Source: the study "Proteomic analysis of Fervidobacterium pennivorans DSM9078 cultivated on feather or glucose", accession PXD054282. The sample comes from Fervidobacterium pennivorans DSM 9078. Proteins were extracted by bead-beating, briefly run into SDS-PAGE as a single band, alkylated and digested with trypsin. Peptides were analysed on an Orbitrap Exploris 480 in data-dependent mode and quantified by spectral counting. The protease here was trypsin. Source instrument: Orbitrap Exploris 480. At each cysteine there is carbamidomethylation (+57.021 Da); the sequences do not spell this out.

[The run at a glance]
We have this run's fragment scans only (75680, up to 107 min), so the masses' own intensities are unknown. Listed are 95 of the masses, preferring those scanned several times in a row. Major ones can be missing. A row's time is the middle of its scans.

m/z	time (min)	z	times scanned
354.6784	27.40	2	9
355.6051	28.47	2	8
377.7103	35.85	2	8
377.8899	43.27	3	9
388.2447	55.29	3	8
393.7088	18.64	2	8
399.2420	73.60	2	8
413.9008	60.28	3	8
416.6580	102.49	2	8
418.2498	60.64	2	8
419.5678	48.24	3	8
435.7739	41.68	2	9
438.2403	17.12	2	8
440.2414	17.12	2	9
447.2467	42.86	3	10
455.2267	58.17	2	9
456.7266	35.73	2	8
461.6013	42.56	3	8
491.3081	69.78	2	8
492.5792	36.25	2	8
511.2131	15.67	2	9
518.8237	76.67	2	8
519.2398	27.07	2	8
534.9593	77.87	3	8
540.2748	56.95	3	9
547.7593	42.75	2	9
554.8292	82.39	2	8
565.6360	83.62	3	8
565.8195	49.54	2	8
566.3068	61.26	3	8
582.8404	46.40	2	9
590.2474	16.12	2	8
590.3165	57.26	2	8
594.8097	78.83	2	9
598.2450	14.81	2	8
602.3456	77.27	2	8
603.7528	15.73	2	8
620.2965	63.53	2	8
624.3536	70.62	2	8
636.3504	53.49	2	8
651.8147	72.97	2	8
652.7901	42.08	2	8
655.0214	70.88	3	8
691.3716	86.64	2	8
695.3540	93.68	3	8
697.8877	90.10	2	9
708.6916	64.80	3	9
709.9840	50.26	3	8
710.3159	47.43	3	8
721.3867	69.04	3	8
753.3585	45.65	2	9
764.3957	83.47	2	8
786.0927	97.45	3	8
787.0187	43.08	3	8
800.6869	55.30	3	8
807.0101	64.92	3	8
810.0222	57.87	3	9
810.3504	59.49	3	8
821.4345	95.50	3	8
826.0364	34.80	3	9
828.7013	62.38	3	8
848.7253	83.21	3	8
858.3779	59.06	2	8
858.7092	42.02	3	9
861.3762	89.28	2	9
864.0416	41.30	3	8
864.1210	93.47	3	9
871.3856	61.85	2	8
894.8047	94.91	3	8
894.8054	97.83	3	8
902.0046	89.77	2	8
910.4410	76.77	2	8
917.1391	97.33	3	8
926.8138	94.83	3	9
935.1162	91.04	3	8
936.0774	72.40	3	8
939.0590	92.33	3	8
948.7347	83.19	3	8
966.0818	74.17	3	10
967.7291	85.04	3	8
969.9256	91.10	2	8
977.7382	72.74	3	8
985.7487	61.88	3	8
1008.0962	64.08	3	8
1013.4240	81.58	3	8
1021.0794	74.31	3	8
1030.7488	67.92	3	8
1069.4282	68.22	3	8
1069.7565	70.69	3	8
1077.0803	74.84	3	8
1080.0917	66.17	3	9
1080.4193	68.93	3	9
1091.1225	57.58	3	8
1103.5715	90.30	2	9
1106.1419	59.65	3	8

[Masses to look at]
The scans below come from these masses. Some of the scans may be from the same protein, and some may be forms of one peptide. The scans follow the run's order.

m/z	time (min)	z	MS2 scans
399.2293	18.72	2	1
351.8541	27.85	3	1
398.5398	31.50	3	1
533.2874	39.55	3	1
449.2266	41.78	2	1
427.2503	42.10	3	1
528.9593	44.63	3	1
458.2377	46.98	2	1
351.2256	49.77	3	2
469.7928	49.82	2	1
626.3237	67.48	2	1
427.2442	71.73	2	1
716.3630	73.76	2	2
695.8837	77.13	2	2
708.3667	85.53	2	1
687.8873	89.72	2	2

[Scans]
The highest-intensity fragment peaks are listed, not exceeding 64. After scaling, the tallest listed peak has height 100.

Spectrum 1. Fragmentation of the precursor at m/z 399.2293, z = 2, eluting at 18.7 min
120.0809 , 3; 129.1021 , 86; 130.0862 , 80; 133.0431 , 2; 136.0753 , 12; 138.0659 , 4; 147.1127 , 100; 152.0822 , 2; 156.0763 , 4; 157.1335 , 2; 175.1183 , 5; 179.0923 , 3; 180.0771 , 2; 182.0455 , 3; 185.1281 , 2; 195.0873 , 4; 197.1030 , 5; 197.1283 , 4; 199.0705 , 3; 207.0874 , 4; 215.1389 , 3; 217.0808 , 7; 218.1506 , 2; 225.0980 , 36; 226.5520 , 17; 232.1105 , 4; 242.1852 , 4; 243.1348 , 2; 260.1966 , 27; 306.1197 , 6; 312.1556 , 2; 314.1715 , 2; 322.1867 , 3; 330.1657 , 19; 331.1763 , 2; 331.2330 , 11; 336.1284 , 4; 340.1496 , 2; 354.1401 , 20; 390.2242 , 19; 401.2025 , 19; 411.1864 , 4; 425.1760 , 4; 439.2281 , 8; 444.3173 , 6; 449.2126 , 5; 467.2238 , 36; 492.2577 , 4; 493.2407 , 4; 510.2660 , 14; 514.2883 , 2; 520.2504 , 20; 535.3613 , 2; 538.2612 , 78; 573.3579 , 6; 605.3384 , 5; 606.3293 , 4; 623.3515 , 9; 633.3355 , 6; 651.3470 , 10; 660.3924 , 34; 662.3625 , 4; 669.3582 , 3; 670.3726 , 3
What each peak is:
| m/z | ion |
|---|---|
| 147.11 | y1 |
| 260.20 | y2 |
| 331.23 | y3 |
| 444.32 | y4 |
| 573.36 | y5 |
| 660.39 | y6 |
| 225.10 | b2 |
| 354.14 | b3 |
| 467.22 | b4 |
| 538.26 | b5 |
| 651.35 | b6 |
| 129.10 | y1-H2O |
| 130.09 | y1-NH3 |
| 242.19 | y2-H2O |
| 322.19 | y6-NH3(2+) |
| 207.09 | b2-H2O |
| 336.13 | b3-H2O |
| 449.21 | b4-H2O |
| 520.25 | b5-H2O |
| 633.34 | b6-H2O |
| 197.10 | a2 |
| 439.23 | a4 |
| 510.27 | a5 |
| 623.35 | a6 |
| 390.22 | prec-H2O(2+) |
| 157.13 | int. LA-CO |
| 185.13 | int. LA |
| 199.07 | int. SE-H2O |
| 215.14 | int. EL-CO |
| 217.08 | int. SE |
| 243.13 | int. EL |
| 312.16 | int. SEL-H2O |
| 314.17 | int. ELA |
| 330.17 | int. SEL |
| 401.20 | int. SELA |
Proposed sequence: HSELALK
Match confidence: 0.99
Could also be: none

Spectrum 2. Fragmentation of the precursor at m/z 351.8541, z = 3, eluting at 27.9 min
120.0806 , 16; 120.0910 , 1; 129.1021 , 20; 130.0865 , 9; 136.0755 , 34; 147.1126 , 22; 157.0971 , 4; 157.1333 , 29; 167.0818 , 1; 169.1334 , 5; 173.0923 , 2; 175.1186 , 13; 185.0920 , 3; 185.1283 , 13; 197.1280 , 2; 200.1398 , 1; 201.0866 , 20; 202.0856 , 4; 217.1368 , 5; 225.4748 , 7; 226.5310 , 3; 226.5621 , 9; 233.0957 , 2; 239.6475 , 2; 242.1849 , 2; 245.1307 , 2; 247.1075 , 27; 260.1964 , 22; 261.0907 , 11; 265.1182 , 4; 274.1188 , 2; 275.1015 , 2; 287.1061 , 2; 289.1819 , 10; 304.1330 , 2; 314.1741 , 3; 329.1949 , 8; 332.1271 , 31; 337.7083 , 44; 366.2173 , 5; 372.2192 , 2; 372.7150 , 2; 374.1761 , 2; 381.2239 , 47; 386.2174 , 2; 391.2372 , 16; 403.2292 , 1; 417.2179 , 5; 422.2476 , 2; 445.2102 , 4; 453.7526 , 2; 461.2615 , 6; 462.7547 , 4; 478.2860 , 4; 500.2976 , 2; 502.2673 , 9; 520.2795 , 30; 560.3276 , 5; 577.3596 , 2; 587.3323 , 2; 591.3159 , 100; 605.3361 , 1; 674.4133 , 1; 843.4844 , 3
What each peak is:
| m/z | ion |
|---|---|
| 175.12 | y1 |
| 478.29 | y3 |
| 239.65 | y3(2+) |
| 577.36 | y4 |
| 289.18 | y4(2+) |
| 674.41 | y5 |
| 337.71 | y5(2+) |
| 225.47 | y5(3+) |
| 381.22 | y6(2+) |
| 462.75 | y7(2+) |
| 461.26 | y3-NH3 |
| 560.33 | y4-NH3 |
| 329.19 | y5-NH3(2+) |
| 372.22 | y6-H2O(2+) |
| 372.72 | y6-NH3(2+) |
| 453.75 | y7-H2O(2+) |
| 275.10 | b2-H2O |
| 265.12 | a2 |
| 500.30 | int. PVFR |
| 120.08 | imm(F) |
| 136.08 | imm(Y) |
Proposed sequence: EYSPVFRR
Match confidence: 0.99
Could also be: none

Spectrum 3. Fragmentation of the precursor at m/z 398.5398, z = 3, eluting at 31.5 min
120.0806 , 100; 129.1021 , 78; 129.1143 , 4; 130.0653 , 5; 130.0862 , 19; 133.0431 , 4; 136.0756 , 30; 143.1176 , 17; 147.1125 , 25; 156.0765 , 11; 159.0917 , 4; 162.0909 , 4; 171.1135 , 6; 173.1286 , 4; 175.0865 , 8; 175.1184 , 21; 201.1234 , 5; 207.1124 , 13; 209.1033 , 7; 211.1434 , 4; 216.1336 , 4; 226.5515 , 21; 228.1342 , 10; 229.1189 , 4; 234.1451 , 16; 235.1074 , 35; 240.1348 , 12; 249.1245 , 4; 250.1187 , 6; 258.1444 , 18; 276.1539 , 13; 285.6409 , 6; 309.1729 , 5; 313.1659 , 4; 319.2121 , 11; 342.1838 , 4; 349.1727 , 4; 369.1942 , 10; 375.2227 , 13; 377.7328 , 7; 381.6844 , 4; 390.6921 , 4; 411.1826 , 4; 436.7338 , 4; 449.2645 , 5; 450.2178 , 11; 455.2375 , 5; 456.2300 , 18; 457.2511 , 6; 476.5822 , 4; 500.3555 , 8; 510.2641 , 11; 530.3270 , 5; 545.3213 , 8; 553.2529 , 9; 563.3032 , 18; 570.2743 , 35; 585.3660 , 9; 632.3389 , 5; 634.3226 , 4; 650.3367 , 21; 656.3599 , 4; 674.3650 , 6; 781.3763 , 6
What each peak is:
| m/z | ion |
|---|---|
| 147.11 | y1 |
| 276.15 | y2 |
| 375.22 | y3 |
| 545.32 | y5 |
| 674.37 | y6 |
| 129.10 | y1-H2O |
| 130.09 | y1-NH3 |
| 258.14 | y2-H2O |
| 130.07 | y2-NH3(2+) |
| 656.36 | y6-H2O |
| 457.25 | y8-H2O(2+) |
| 235.11 | a2 |
| 120.08 | imm(F) |
Proposed sequence: DFEKEGLVEK
Match confidence: 0.99
Could also be: none

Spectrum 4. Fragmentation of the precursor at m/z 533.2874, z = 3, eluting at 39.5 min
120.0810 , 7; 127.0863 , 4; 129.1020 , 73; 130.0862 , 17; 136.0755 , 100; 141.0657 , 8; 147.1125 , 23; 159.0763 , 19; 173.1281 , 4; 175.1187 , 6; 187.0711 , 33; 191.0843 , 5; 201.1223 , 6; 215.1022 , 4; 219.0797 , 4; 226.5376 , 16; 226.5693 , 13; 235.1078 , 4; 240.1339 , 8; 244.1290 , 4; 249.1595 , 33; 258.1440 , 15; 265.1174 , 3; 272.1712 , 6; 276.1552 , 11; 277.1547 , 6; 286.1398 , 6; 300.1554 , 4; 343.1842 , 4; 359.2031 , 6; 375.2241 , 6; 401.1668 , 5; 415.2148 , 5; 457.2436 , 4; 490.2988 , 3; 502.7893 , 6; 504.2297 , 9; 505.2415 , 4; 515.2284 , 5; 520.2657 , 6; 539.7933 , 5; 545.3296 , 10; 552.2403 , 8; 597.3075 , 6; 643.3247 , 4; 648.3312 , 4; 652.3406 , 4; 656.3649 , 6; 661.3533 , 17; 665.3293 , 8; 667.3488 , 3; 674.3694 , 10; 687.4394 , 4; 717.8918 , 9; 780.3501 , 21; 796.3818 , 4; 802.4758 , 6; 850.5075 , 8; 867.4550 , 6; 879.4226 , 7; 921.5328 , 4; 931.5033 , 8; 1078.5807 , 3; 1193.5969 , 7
Against scan 3, this peptide measures about 404.24 Da heavier. Recurring here: scan 3's y1, y2, y3, y5 and y6.
What each peak is:
| m/z | ion |
|---|---|
| 147.11 | y1 |
| 276.16 | y2 |
| 375.22 | y3 |
| 545.33 | y5 |
| 674.37 | y6 |
| 802.48 | y7 |
| 931.50 | y8 |
| 1078.58 | y9 |
| 539.79 | y9(2+) |
| 1193.60 | y10 |
| 597.31 | y10(2+) |
| 661.35 | y11(2+) |
| 717.89 | y12(2+) |
| 277.15 | b2 |
| 667.35 | b5 |
| 796.38 | b6 |
| 129.10 | y1-H2O |
| 130.09 | y1-NH3 |
| 258.14 | y2-H2O |
| 656.36 | y6-H2O |
| 652.34 | y11-H2O(2+) |
| 249.16 | a2 |
| 159.08 | int. EG-CO |
| 187.07 | int. EG |
| 244.13 | int. KD |
| 300.16 | int. EGL |
| 120.08 | imm(F) |
| 136.08 | imm(Y) |
Proposed sequence: YLKDFEKEGLVEK
Match confidence: 0.99
Could also be: none

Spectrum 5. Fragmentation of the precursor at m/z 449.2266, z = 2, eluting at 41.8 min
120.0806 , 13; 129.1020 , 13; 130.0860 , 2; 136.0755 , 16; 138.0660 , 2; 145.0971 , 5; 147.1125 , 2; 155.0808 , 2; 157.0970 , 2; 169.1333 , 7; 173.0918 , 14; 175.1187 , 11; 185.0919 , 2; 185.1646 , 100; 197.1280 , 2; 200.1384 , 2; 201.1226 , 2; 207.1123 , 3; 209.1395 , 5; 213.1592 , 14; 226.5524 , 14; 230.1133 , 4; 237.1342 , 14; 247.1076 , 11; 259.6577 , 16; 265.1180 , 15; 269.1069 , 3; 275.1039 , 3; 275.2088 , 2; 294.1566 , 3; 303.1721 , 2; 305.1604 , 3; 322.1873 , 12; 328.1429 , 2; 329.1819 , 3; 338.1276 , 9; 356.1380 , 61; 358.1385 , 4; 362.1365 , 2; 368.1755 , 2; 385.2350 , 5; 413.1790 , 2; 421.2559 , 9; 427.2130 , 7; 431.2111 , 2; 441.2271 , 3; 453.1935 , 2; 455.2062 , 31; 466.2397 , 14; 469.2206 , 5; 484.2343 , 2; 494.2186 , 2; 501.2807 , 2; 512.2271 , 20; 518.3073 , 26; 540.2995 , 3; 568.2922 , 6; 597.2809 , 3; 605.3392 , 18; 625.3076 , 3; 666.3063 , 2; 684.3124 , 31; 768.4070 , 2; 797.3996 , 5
Relative to scan 2, this peptide measures about 156.10 Da lighter. The peaks in common include scan 2's y1. Shifted by that mass, divided by the ion's charge: scan 2's y3 to 322.19 (y2 here), y4 to 421.26 (y3 here), y5 to 518.31 (y4 here), y5(2+) to 259.66 (y4(2+) here), y6(2+) to 303.17 (y5(2+) here).
What each peak is:
| m/z | ion |
|---|---|
| 175.12 | y1 |
| 322.19 | y2 |
| 421.26 | y3 |
| 518.31 | y4 |
| 259.66 | y4(2+) |
| 605.34 | y5 |
| 303.17 | y5(2+) |
| 768.41 | y6 |
| 305.16 | y2-NH3 |
| 501.28 | y4-NH3 |
| 275.10 | b2-H2O |
| 362.14 | b3-H2O |
| 265.12 | a2 |
| 120.08 | imm(F) |
| 136.08 | imm(Y) |
Proposed sequence: EYSPVFR
Match confidence: 0.99
Could also be: none

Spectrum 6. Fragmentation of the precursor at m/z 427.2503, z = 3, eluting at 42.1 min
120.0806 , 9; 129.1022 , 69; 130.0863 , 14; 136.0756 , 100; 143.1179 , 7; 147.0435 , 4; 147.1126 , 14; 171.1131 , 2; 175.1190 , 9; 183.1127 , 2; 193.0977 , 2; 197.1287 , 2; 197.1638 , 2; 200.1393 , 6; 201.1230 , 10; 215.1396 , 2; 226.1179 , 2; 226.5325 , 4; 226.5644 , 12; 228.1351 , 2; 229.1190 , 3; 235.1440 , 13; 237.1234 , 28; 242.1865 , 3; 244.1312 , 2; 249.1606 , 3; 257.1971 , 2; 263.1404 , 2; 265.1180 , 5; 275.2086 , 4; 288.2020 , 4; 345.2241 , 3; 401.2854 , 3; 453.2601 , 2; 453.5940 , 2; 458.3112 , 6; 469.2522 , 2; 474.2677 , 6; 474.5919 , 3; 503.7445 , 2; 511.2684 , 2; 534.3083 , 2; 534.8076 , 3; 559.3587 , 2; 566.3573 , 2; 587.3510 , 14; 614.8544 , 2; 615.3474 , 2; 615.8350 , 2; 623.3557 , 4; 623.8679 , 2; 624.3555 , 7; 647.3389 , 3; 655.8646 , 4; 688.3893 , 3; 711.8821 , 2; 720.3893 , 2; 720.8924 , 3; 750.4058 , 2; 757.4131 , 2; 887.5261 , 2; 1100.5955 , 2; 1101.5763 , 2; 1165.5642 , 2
What each peak is:
| m/z | ion |
|---|---|
| 175.12 | y1 |
| 288.20 | y2 |
| 401.29 | y3 |
| 458.31 | y4 |
| 559.36 | y5 |
| 887.53 | y8 |
| 265.12 | b2 |
| 757.41 | y7-NH3 |
| 237.12 | a2 |
| 136.08 | imm(Y) |
Proposed sequence: TYKLTNTGLIR
Match confidence: 0.95
Could also be: none

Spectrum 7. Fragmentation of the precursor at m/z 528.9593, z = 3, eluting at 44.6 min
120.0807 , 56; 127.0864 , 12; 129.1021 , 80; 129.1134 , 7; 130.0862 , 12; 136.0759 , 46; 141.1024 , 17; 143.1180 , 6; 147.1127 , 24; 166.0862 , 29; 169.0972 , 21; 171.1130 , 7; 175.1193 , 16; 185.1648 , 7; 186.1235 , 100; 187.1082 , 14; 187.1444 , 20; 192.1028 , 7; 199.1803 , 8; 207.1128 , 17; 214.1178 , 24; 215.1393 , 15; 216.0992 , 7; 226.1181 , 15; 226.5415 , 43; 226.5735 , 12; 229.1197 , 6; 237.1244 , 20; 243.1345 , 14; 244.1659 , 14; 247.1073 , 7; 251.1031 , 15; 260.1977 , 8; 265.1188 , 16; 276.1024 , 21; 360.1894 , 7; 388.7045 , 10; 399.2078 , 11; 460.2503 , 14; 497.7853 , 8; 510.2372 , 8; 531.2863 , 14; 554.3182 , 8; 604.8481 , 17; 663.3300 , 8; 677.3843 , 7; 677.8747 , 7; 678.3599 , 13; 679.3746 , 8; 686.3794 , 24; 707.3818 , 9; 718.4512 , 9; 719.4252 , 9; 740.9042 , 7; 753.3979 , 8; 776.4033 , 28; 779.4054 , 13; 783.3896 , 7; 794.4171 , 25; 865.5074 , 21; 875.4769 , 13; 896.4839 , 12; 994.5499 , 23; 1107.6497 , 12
What each peak is:
| m/z | ion |
|---|---|
| 147.11 | y1 |
| 260.20 | y2 |
| 718.45 | y6 |
| 865.51 | y7 |
| 994.55 | y8 |
| 497.79 | y8(2+) |
| 1107.65 | y9 |
| 554.32 | y9(2+) |
| 604.85 | y10(2+) |
| 686.38 | y11(2+) |
| 214.12 | b2 |
| 663.33 | b11(2+) |
| 129.10 | y1-H2O |
| 130.09 | y1-NH3 |
| 677.38 | y11-H2O(2+) |
| 677.87 | y11-NH3(2+) |
| 186.12 | a2 |
| 120.08 | imm(F) |
| 136.08 | imm(Y) |
Proposed sequence: NVYTIEFSKDKLK
Match confidence: 0.99
Could also be: none

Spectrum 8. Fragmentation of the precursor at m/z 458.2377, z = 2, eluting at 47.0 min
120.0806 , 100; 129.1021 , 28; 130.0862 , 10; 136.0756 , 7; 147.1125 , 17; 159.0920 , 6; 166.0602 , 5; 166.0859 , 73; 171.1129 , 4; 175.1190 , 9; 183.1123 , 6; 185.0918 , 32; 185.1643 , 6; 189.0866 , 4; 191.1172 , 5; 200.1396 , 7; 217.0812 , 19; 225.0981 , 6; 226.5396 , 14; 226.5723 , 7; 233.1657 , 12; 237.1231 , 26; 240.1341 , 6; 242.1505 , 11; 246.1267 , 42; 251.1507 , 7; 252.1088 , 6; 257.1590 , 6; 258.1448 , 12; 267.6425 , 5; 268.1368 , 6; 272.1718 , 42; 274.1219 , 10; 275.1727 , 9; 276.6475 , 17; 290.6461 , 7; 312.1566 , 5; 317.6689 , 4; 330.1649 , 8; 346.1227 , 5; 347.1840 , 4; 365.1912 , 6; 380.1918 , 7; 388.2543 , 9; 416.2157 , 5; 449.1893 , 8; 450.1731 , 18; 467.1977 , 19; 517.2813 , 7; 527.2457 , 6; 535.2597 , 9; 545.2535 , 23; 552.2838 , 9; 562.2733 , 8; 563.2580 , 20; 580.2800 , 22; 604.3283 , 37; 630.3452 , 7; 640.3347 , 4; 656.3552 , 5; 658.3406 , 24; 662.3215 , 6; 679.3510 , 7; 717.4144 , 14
What each peak is:
| m/z | ion |
|---|---|
| 166.09 | y1 |
| 237.12 | y2 |
| 467.20 | b4 |
| 580.28 | b5 |
| 290.65 | b5(2+) |
| 679.35 | b6 |
| 449.19 | b4-H2O |
| 450.17 | b4-NH3 |
| 225.10 | b4-H2O(2+) |
| 562.27 | b5-H2O |
| 563.26 | b5-NH3 |
| 662.32 | b6-NH3 |
| 552.28 | a5 |
| 365.19 | int. HNI |
| 120.08 | imm(F) |
Proposed sequence: QSHNIVAF
Match confidence: 0.95
Could also be: none

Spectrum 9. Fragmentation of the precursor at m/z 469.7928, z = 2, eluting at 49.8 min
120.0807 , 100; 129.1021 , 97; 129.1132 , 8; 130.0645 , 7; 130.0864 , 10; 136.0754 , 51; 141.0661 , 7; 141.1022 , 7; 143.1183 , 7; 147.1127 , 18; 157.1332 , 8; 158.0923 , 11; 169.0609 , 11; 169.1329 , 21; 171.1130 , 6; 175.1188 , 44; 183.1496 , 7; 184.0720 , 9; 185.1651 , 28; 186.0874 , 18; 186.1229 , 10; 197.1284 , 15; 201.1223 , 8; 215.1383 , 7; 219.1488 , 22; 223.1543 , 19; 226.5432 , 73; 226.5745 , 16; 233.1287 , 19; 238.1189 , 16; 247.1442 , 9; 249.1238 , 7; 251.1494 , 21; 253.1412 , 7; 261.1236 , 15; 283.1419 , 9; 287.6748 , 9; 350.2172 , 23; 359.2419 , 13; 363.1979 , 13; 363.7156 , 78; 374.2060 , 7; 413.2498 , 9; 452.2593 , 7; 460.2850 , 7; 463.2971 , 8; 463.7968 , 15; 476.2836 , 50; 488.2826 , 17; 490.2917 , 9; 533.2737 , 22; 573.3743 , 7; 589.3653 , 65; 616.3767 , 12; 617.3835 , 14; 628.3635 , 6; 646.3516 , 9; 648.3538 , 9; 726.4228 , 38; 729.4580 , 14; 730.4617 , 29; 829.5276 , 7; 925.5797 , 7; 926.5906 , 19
What each peak is:
| m/z | ion |
|---|---|
| 175.12 | y1 |
| 363.20 | y3 |
| 476.28 | y4 |
| 589.37 | y5 |
| 726.42 | y6 |
| 363.72 | y6(2+) |
| 413.25 | y7(2+) |
| 350.22 | b3 |
| 463.30 | b4 |
| 158.09 | y1-NH3 |
| 185.17 | a2 |
| 129.11 | imm(R) |
Proposed sequence: LVHLISTR
Match confidence: 0.99
Could also be: none

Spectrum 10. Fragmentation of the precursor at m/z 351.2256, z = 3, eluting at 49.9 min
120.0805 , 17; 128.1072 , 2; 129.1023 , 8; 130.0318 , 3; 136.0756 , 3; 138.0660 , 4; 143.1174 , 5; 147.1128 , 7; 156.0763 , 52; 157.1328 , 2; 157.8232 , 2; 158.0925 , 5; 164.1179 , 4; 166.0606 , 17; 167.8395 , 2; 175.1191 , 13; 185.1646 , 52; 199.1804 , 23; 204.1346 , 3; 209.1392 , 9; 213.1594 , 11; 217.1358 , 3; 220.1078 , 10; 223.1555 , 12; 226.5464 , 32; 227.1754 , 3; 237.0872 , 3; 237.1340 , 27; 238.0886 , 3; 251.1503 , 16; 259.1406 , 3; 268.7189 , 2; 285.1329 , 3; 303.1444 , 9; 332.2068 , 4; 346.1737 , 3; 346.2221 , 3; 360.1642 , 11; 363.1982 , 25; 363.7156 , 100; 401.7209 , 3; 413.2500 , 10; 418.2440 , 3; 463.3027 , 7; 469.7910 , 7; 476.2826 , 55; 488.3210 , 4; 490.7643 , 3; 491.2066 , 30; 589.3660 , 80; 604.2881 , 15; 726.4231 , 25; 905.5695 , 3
Compared with scan 9, this peptide measures about 113.08 Da heavier. Shared peaks include that scan's y1, y3, y4, y5, y6, y6(2+) and y7(2+). Moved by the same mass: that scan's b3 to 463.30 (b4 here).
What each peak is:
| m/z | ion |
|---|---|
| 175.12 | y1 |
| 363.20 | y3 |
| 476.28 | y4 |
| 589.37 | y5 |
| 726.42 | y6 |
| 363.72 | y6(2+) |
| 413.25 | y7(2+) |
| 469.79 | y8(2+) |
| 227.18 | b2 |
| 463.30 | b4 |
| 158.09 | y1-NH3 |
| 259.14 | y2-NH3 |
| 346.17 | y3-NH3 |
| 199.18 | a2 |
| 185.16 | int. LV-CO |
| 209.14 | int. VH-CO |
| 213.16 | int. LV |
| 223.16 | int. HL-CO |
| 237.13 | int. VH |
| 251.15 | int. HL |
Proposed sequence: LLVHLISTR
Match confidence: 0.99
Could also be: none

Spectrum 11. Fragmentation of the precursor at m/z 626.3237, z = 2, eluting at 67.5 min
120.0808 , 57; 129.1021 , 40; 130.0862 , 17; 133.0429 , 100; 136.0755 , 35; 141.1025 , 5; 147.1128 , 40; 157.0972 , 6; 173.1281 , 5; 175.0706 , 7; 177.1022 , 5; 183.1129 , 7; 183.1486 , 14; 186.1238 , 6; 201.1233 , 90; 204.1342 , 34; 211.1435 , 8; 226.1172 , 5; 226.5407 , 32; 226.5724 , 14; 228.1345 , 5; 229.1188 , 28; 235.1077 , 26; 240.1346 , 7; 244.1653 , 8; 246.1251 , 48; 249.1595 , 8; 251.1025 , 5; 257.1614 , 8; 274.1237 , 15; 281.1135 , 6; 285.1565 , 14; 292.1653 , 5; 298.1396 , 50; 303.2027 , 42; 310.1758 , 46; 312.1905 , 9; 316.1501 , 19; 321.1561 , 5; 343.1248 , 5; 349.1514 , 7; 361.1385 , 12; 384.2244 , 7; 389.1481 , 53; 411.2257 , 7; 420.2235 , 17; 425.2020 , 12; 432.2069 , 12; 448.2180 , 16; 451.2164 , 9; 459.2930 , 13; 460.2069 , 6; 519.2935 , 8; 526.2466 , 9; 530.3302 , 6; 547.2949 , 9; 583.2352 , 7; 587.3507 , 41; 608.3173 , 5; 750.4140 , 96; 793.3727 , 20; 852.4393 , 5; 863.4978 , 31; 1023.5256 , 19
What each peak is:
| m/z | ion |
|---|---|
| 147.11 | y1 |
| 204.13 | y2 |
| 303.20 | y3 |
| 459.29 | y5 |
| 530.33 | y6 |
| 587.35 | y7 |
| 750.41 | y8 |
| 863.50 | y9 |
| 1023.53 | y10 |
| 229.12 | b2 |
| 389.15 | b3 |
| 129.10 | y1-H2O |
| 130.09 | y1-NH3 |
| 186.12 | y2-H2O |
| 201.12 | a2 |
| 157.10 | int. GV |
| 228.13 | int. AGV |
| 246.13 | int. LC-CO |
| 274.12 | int. LC |
| 285.16 | int. GAGV |
| 349.15 | int. YGAG |
| 133.04 | imm(C(cam)) |
| 136.08 | imm(Y) |
Proposed sequence: DLCIYGAGVVGK
Match confidence: 0.99
Could also be: none

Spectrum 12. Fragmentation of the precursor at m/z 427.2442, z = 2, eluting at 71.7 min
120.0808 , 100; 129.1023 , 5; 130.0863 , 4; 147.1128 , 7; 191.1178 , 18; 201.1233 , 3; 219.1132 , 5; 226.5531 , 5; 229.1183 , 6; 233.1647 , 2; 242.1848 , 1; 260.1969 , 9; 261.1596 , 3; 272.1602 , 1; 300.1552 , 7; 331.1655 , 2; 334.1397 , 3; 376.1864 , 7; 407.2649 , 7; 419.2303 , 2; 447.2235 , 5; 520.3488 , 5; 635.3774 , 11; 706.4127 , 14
What each peak is:
| m/z | ion |
|---|---|
| 147.11 | y1 |
| 260.20 | y2 |
| 407.26 | y3 |
| 520.35 | y4 |
| 635.38 | y5 |
| 706.41 | y6 |
| 219.11 | b2 |
| 334.14 | b3 |
| 447.22 | b4 |
| 129.10 | y1-H2O |
| 130.09 | y1-NH3 |
| 242.18 | y2-H2O |
| 191.12 | a2 |
| 419.23 | a4 |
| 201.12 | int. DI-CO |
| 229.12 | int. DI |
| 233.16 | int. IF-CO |
| 261.16 | int. IF |
| 300.16 | int. ADI |
| 376.19 | int. DIF |
| 120.08 | imm(F) |
Proposed sequence: FADIFLK
Match confidence: 0.99
Could also be: none

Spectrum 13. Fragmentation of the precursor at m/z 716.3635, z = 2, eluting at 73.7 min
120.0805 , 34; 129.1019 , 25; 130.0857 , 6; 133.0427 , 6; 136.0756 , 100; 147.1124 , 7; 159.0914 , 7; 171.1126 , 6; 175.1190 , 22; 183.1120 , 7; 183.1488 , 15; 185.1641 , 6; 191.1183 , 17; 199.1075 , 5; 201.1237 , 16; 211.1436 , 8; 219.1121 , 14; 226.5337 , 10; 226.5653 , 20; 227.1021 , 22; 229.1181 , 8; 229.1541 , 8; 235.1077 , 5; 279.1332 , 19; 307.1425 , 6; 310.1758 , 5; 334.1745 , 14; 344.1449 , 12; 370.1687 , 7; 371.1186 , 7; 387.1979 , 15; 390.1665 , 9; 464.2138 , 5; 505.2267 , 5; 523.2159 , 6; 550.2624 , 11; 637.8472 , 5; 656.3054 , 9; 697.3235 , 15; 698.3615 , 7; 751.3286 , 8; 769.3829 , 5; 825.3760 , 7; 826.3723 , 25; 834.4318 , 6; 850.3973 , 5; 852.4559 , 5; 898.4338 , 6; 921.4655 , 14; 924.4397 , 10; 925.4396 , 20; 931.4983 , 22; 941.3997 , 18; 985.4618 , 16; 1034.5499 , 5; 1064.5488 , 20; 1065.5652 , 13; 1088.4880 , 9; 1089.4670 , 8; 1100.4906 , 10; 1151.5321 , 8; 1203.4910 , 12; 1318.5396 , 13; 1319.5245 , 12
What each peak is:
| m/z | ion |
|---|---|
| 147.11 | y1 |
| 310.18 | y2 |
| 656.31 | y5 |
| 769.38 | y6 |
| 898.43 | y7 |
| 985.46 | y8 |
| 171.11 | b2 |
| 334.17 | b3 |
| 129.10 | y1-H2O |
| 130.09 | y1-NH3 |
| 834.43 | y7-CH4SO |
| 921.47 | y8-CH4SO |
| 1034.55 | y9-CH4SO |
| 136.08 | imm(Y) |
Proposed sequence: LGYLSEIAQM(+15.99)YK
Match confidence: 0.99
Could also be: none
Probable co-eluting peptide: IDDFDEFYPDR, charge 2, m/z 716.31; its peaks: y1 175.12, b2 229.12, b3 344.14, y3 387.20, y4 550.26, y5 697.32, y6 826.37, y7 941.40, y9 1203.49

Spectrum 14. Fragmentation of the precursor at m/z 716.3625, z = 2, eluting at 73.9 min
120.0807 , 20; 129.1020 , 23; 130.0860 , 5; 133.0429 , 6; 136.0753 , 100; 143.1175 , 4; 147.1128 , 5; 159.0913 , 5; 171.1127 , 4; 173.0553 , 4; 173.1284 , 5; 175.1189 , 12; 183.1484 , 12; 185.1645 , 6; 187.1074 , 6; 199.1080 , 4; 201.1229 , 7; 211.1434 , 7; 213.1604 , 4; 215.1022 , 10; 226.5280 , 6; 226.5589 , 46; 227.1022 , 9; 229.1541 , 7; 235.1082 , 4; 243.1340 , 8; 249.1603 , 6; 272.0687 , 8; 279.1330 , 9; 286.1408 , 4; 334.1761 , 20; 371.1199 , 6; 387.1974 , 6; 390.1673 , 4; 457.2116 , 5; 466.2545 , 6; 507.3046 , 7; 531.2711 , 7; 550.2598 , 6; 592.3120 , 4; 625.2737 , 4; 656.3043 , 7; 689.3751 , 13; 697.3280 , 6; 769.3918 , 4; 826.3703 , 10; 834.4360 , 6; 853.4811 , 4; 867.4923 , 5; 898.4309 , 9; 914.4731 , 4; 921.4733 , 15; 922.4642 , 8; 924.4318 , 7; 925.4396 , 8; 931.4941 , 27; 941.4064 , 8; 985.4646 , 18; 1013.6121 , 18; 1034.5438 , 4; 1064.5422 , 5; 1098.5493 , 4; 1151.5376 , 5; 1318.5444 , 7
Same precursor as scan 13 and at about the same time. Recurring here: that scan's b2, b3, y1, y5, y6, y7 and y8.
What each peak is:
| m/z | ion |
|---|---|
| 147.11 | y1 |
| 457.21 | y3 |
| 656.30 | y5 |
| 769.39 | y6 |
| 898.43 | y7 |
| 985.46 | y8 |
| 1098.55 | y9 |
| 171.11 | b2 |
| 334.18 | b3 |
| 129.10 | y1-H2O |
| 130.09 | y1-NH3 |
| 592.31 | y5-CH4SO |
| 834.44 | y7-CH4SO |
| 921.47 | y8-CH4SO |
| 143.12 | a2 |
| 136.08 | imm(Y) |
Proposed sequence: LGYLSEIAQM(+15.99)YK
Match confidence: 0.99
Could also be: none
Probable co-eluting peptide: IDDFDEFYPDR, charge 2, m/z 716.31; its peaks: y1 175.12, y3 387.20, y4 550.26, y5 697.33, y6 826.37

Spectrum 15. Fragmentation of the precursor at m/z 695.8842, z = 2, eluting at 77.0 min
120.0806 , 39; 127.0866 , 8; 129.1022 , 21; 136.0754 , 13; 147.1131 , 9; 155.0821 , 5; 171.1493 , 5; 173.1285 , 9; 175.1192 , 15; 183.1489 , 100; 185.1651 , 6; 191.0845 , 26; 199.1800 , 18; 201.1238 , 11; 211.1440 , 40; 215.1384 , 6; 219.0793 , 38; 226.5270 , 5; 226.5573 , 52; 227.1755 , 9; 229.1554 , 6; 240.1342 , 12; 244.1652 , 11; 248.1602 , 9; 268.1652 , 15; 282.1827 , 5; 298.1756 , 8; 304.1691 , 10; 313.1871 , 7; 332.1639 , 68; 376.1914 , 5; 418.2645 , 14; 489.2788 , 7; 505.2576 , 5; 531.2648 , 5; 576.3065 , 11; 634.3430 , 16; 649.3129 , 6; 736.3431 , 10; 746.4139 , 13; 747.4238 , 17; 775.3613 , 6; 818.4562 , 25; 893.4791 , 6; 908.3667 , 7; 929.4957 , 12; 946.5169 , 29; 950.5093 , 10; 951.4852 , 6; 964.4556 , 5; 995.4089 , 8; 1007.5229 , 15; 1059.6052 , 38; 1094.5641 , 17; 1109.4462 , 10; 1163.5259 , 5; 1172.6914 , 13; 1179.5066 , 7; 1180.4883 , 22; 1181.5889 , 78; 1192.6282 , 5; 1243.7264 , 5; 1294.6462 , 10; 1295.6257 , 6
What each peak is:
| m/z | ion |
|---|---|
| 147.11 | y1 |
| 248.16 | y2 |
| 418.26 | y4 |
| 634.34 | y6 |
| 747.42 | y7 |
| 818.46 | y8 |
| 946.52 | y9 |
| 1059.61 | y10 |
| 1172.69 | y11 |
| 1243.73 | y12 |
| 219.08 | b2 |
| 332.16 | b3 |
| 129.10 | y1-H2O |
| 929.50 | y9-NH3 |
| 155.08 | b2-CH4SO |
| 268.17 | b3-CH4SO |
| 191.08 | a2 |
| 304.17 | a3 |
| 313.19 | int. LQA |
Proposed sequence: M(+15.99)AILQALSEGITK
Match confidence: 0.99
Could also be: none

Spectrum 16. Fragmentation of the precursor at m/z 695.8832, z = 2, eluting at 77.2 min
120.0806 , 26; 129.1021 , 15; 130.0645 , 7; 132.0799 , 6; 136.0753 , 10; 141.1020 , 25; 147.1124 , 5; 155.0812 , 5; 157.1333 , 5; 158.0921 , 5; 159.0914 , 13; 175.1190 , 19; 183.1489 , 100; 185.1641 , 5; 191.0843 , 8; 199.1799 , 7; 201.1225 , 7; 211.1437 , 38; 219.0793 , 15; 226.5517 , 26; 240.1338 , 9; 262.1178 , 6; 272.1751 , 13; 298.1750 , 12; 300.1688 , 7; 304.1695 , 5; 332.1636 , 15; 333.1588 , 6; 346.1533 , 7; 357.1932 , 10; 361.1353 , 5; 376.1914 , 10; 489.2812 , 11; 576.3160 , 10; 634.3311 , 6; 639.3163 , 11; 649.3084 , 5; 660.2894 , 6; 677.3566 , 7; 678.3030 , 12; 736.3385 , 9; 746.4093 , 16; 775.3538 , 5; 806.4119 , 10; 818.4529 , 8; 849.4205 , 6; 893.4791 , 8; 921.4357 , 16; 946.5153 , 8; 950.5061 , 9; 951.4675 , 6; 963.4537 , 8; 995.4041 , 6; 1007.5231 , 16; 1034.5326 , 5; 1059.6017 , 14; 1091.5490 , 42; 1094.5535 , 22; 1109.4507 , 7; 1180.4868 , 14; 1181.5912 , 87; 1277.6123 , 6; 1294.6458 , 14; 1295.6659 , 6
The same precursor as scan 15 and at about the same time. Shared peaks include that scan's b2, b3, y1, y6, y8, y9 and y10.
What each peak is:
| m/z | ion |
|---|---|
| 147.11 | y1 |
| 634.33 | y6 |
| 818.45 | y8 |
| 946.52 | y9 |
| 1059.60 | y10 |
| 219.08 | b2 |
| 332.16 | b3 |
| 129.10 | y1-H2O |
| 155.08 | b2-CH4SO |
| 191.08 | a2 |
| 304.17 | a3 |
Proposed sequence: M(+15.99)AILQALSEGITK
Match confidence: 0.90
Could also be: none

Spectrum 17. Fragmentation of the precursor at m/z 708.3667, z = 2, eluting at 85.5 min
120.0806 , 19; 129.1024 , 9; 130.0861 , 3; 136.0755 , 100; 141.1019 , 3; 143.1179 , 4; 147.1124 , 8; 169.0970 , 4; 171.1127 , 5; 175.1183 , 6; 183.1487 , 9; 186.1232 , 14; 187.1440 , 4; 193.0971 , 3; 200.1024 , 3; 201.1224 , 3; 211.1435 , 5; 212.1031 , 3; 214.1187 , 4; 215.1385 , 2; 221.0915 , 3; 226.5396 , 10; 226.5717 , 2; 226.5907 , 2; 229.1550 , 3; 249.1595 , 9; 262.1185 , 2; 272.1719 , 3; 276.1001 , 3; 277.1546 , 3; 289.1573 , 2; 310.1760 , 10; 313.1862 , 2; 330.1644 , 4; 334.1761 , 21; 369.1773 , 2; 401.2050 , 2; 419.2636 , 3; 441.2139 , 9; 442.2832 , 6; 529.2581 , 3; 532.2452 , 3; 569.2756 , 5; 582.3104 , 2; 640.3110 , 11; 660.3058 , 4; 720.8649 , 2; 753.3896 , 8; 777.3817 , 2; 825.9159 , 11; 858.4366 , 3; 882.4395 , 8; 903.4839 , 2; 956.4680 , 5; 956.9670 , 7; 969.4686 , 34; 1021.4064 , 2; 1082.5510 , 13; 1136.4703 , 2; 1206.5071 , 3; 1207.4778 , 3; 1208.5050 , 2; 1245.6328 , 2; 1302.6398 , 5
Against scan 14, the neutral mass is about 15.99 Da lighter. Recurring here: scan 14's b2, b3 and y1. Shifted by that mass: scan 14's y3 to 441.21, y5 to 640.31, y6 to 753.39, y7 to 882.44, y8 to 969.47.
What each peak is:
| m/z | ion |
|---|---|
| 147.11 | y1 |
| 310.18 | y2 |
| 441.21 | y3 |
| 569.28 | y4 |
| 640.31 | y5 |
| 753.39 | y6 |
| 882.44 | y7 |
| 969.47 | y8 |
| 1082.55 | y9 |
| 1302.64 | y11 |
| 171.11 | b2 |
| 334.18 | b3 |
| 129.10 | y1-H2O |
| 130.09 | y1-NH3 |
| 143.12 | a2 |
| 193.10 | int. GY-CO |
| 200.10 | int. AQ |
| 201.12 | int. LS |
| 221.09 | int. GY |
| 249.16 | int. YL-CO |
| 277.15 | int. YL |
| 313.19 | int. IAQ |
| 330.16 | int. LSE |
| 401.21 | int. SEIA |
| 136.08 | imm(Y) |
Proposed sequence: LGYLSEIAQMYK
Match confidence: 0.99
Could also be: none

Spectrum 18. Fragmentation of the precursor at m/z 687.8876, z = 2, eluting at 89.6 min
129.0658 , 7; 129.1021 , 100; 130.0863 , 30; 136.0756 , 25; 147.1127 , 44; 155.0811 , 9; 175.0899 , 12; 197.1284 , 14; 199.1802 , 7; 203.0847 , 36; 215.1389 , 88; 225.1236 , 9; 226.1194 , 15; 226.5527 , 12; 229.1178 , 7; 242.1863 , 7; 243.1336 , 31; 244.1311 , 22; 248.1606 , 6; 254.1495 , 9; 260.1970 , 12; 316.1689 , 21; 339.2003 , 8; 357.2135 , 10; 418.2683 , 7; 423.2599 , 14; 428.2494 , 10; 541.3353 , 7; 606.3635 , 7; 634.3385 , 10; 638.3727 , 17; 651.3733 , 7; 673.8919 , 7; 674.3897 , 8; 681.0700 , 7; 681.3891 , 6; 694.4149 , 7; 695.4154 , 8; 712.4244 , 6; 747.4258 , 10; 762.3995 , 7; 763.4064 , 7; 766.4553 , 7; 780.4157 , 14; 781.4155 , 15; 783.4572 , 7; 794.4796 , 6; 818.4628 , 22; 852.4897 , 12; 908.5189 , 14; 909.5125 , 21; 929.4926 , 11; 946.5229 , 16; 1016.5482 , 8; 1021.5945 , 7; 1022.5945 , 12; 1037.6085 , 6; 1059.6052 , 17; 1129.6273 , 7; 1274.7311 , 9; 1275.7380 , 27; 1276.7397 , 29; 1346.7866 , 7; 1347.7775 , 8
Compared with scan 16, the neutral mass is about 15.99 Da lighter. Shared peaks include scan 16's y1, y6, y8, y9 and y10. Moved by the same mass: that scan's b2 to 203.08, b3 to 316.17.
What each peak is:
| m/z | ion |
|---|---|
| 147.11 | y1 |
| 248.16 | y2 |
| 418.27 | y4 |
| 634.34 | y6 |
| 747.43 | y7 |
| 818.46 | y8 |
| 946.52 | y9 |
| 1059.61 | y10 |
| 203.08 | b2 |
| 316.17 | b3 |
| 129.10 | y1-H2O |
| 130.09 | y1-NH3 |
| 929.49 | y9-NH3 |
| 175.09 | a2 |
Proposed sequence: MAILQALSEGITK
Match confidence: 0.99
Could also be: none
Probable co-eluting peptide: EIIDKLAPGVLKELDYLK, charge 3, m/z 686.40; its peaks: b2 243.13, y2 260.20, y3 423.26, y5 651.37, b6 712.42, y6 780.42, b7 783.46, y8 1021.59, y11 1274.73

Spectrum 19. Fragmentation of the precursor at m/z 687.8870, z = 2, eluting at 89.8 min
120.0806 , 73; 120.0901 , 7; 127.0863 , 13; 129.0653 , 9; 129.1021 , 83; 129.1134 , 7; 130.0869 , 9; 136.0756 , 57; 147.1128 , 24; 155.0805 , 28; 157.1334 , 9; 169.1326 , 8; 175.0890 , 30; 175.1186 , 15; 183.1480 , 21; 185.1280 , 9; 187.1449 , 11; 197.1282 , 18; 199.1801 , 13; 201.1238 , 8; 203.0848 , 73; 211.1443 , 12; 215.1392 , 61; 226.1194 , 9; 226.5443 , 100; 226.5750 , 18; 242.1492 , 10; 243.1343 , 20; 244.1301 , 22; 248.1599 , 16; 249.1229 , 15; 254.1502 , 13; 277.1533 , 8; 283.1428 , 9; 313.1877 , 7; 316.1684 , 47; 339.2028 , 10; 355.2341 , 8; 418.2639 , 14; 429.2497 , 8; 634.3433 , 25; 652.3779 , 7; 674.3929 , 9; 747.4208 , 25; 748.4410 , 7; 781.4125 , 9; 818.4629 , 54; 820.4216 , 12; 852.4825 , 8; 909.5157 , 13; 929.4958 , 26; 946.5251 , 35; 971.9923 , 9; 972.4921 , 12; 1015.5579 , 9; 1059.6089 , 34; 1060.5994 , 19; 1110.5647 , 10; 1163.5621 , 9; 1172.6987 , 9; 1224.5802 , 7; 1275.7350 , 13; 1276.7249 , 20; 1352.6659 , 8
The same precursor as scan 18 and at about the same time. Recurring here: scan 18's y1, y2, y4, y6, y7, y8, y9 and y10.
What each peak is:
| m/z | ion |
|---|---|
| 147.11 | y1 |
| 248.16 | y2 |
| 418.26 | y4 |
| 634.34 | y6 |
| 747.42 | y7 |
| 818.46 | y8 |
| 946.53 | y9 |
| 1059.61 | y10 |
| 1172.70 | y11 |
| 203.08 | b2 |
| 316.17 | b3 |
| 429.25 | b4 |
| 129.10 | y1-H2O |
| 130.09 | y1-NH3 |
| 929.50 | y9-NH3 |
| 1110.56 | b11-NH3 |
| 175.09 | a2 |
| 313.19 | int. LQA |
| 355.23 | int. ILQ |
Proposed sequence: MAILQALSEGITK
Match confidence: 0.99
Could also be: none

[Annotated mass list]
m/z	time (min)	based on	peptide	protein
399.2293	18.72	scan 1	HSELALK	Nucleoside-diphosphate sugar epimerase (H9UD16)
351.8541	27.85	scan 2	EYSPVFRR	Nucleoside-diphosphate sugar epimerase (H9UD16)
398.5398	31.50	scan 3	DFEKEGLVEK	Nucleoside-diphosphate sugar epimerase (H9UD16)
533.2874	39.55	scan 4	YLKDFEKEGLVEK	Nucleoside-diphosphate sugar epimerase (H9UD16)
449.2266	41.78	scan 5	EYSPVFR	Nucleoside-diphosphate sugar epimerase (H9UD16)
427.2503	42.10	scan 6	TYKLTNTGLIR	Nucleoside-diphosphate sugar epimerase (H9UD16)
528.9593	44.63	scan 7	NVYTIEFSKDKLK	Nucleoside-diphosphate sugar epimerase (H9UD16)
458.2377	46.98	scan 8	QSHNIVAF	Nucleoside-diphosphate sugar epimerase (H9UD16)
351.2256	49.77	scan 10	LLVHLISTR	Nucleoside-diphosphate sugar epimerase (H9UD16)
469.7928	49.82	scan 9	LVHLISTR	Nucleoside-diphosphate sugar epimerase (H9UD16)
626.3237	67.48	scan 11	DLCIYGAGVVGK	Nucleoside-diphosphate sugar epimerase (H9UD16)
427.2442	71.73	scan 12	FADIFLK	Nucleoside-diphosphate sugar epimerase (H9UD16)
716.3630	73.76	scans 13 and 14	LGYLSEIAQM(+15.99)YK	Nucleoside-diphosphate sugar epimerase (H9UD16)
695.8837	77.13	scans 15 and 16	M(+15.99)AILQALSEGITK	Nucleoside-diphosphate sugar epimerase (H9UD16)
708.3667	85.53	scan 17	LGYLSEIAQMYK	Nucleoside-diphosphate sugar epimerase (H9UD16)
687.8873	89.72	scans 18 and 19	MAILQALSEGITK	Nucleoside-diphosphate sugar epimerase (H9UD16)

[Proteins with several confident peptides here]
- Scans 1, 2, 3, 4, 5, 6, 7, 8, 9, 10, 11, 12, 13, 14, 15, 16, 17, 18 and 19: 14 peptides of Nucleoside-diphosphate sugar epimerase (Ferpe_1332, H9UD16). These scans cover residues 18-45, 56-68, 72-82, 88-99, 105-111, 117-145 and 196-208 of its 213 residues.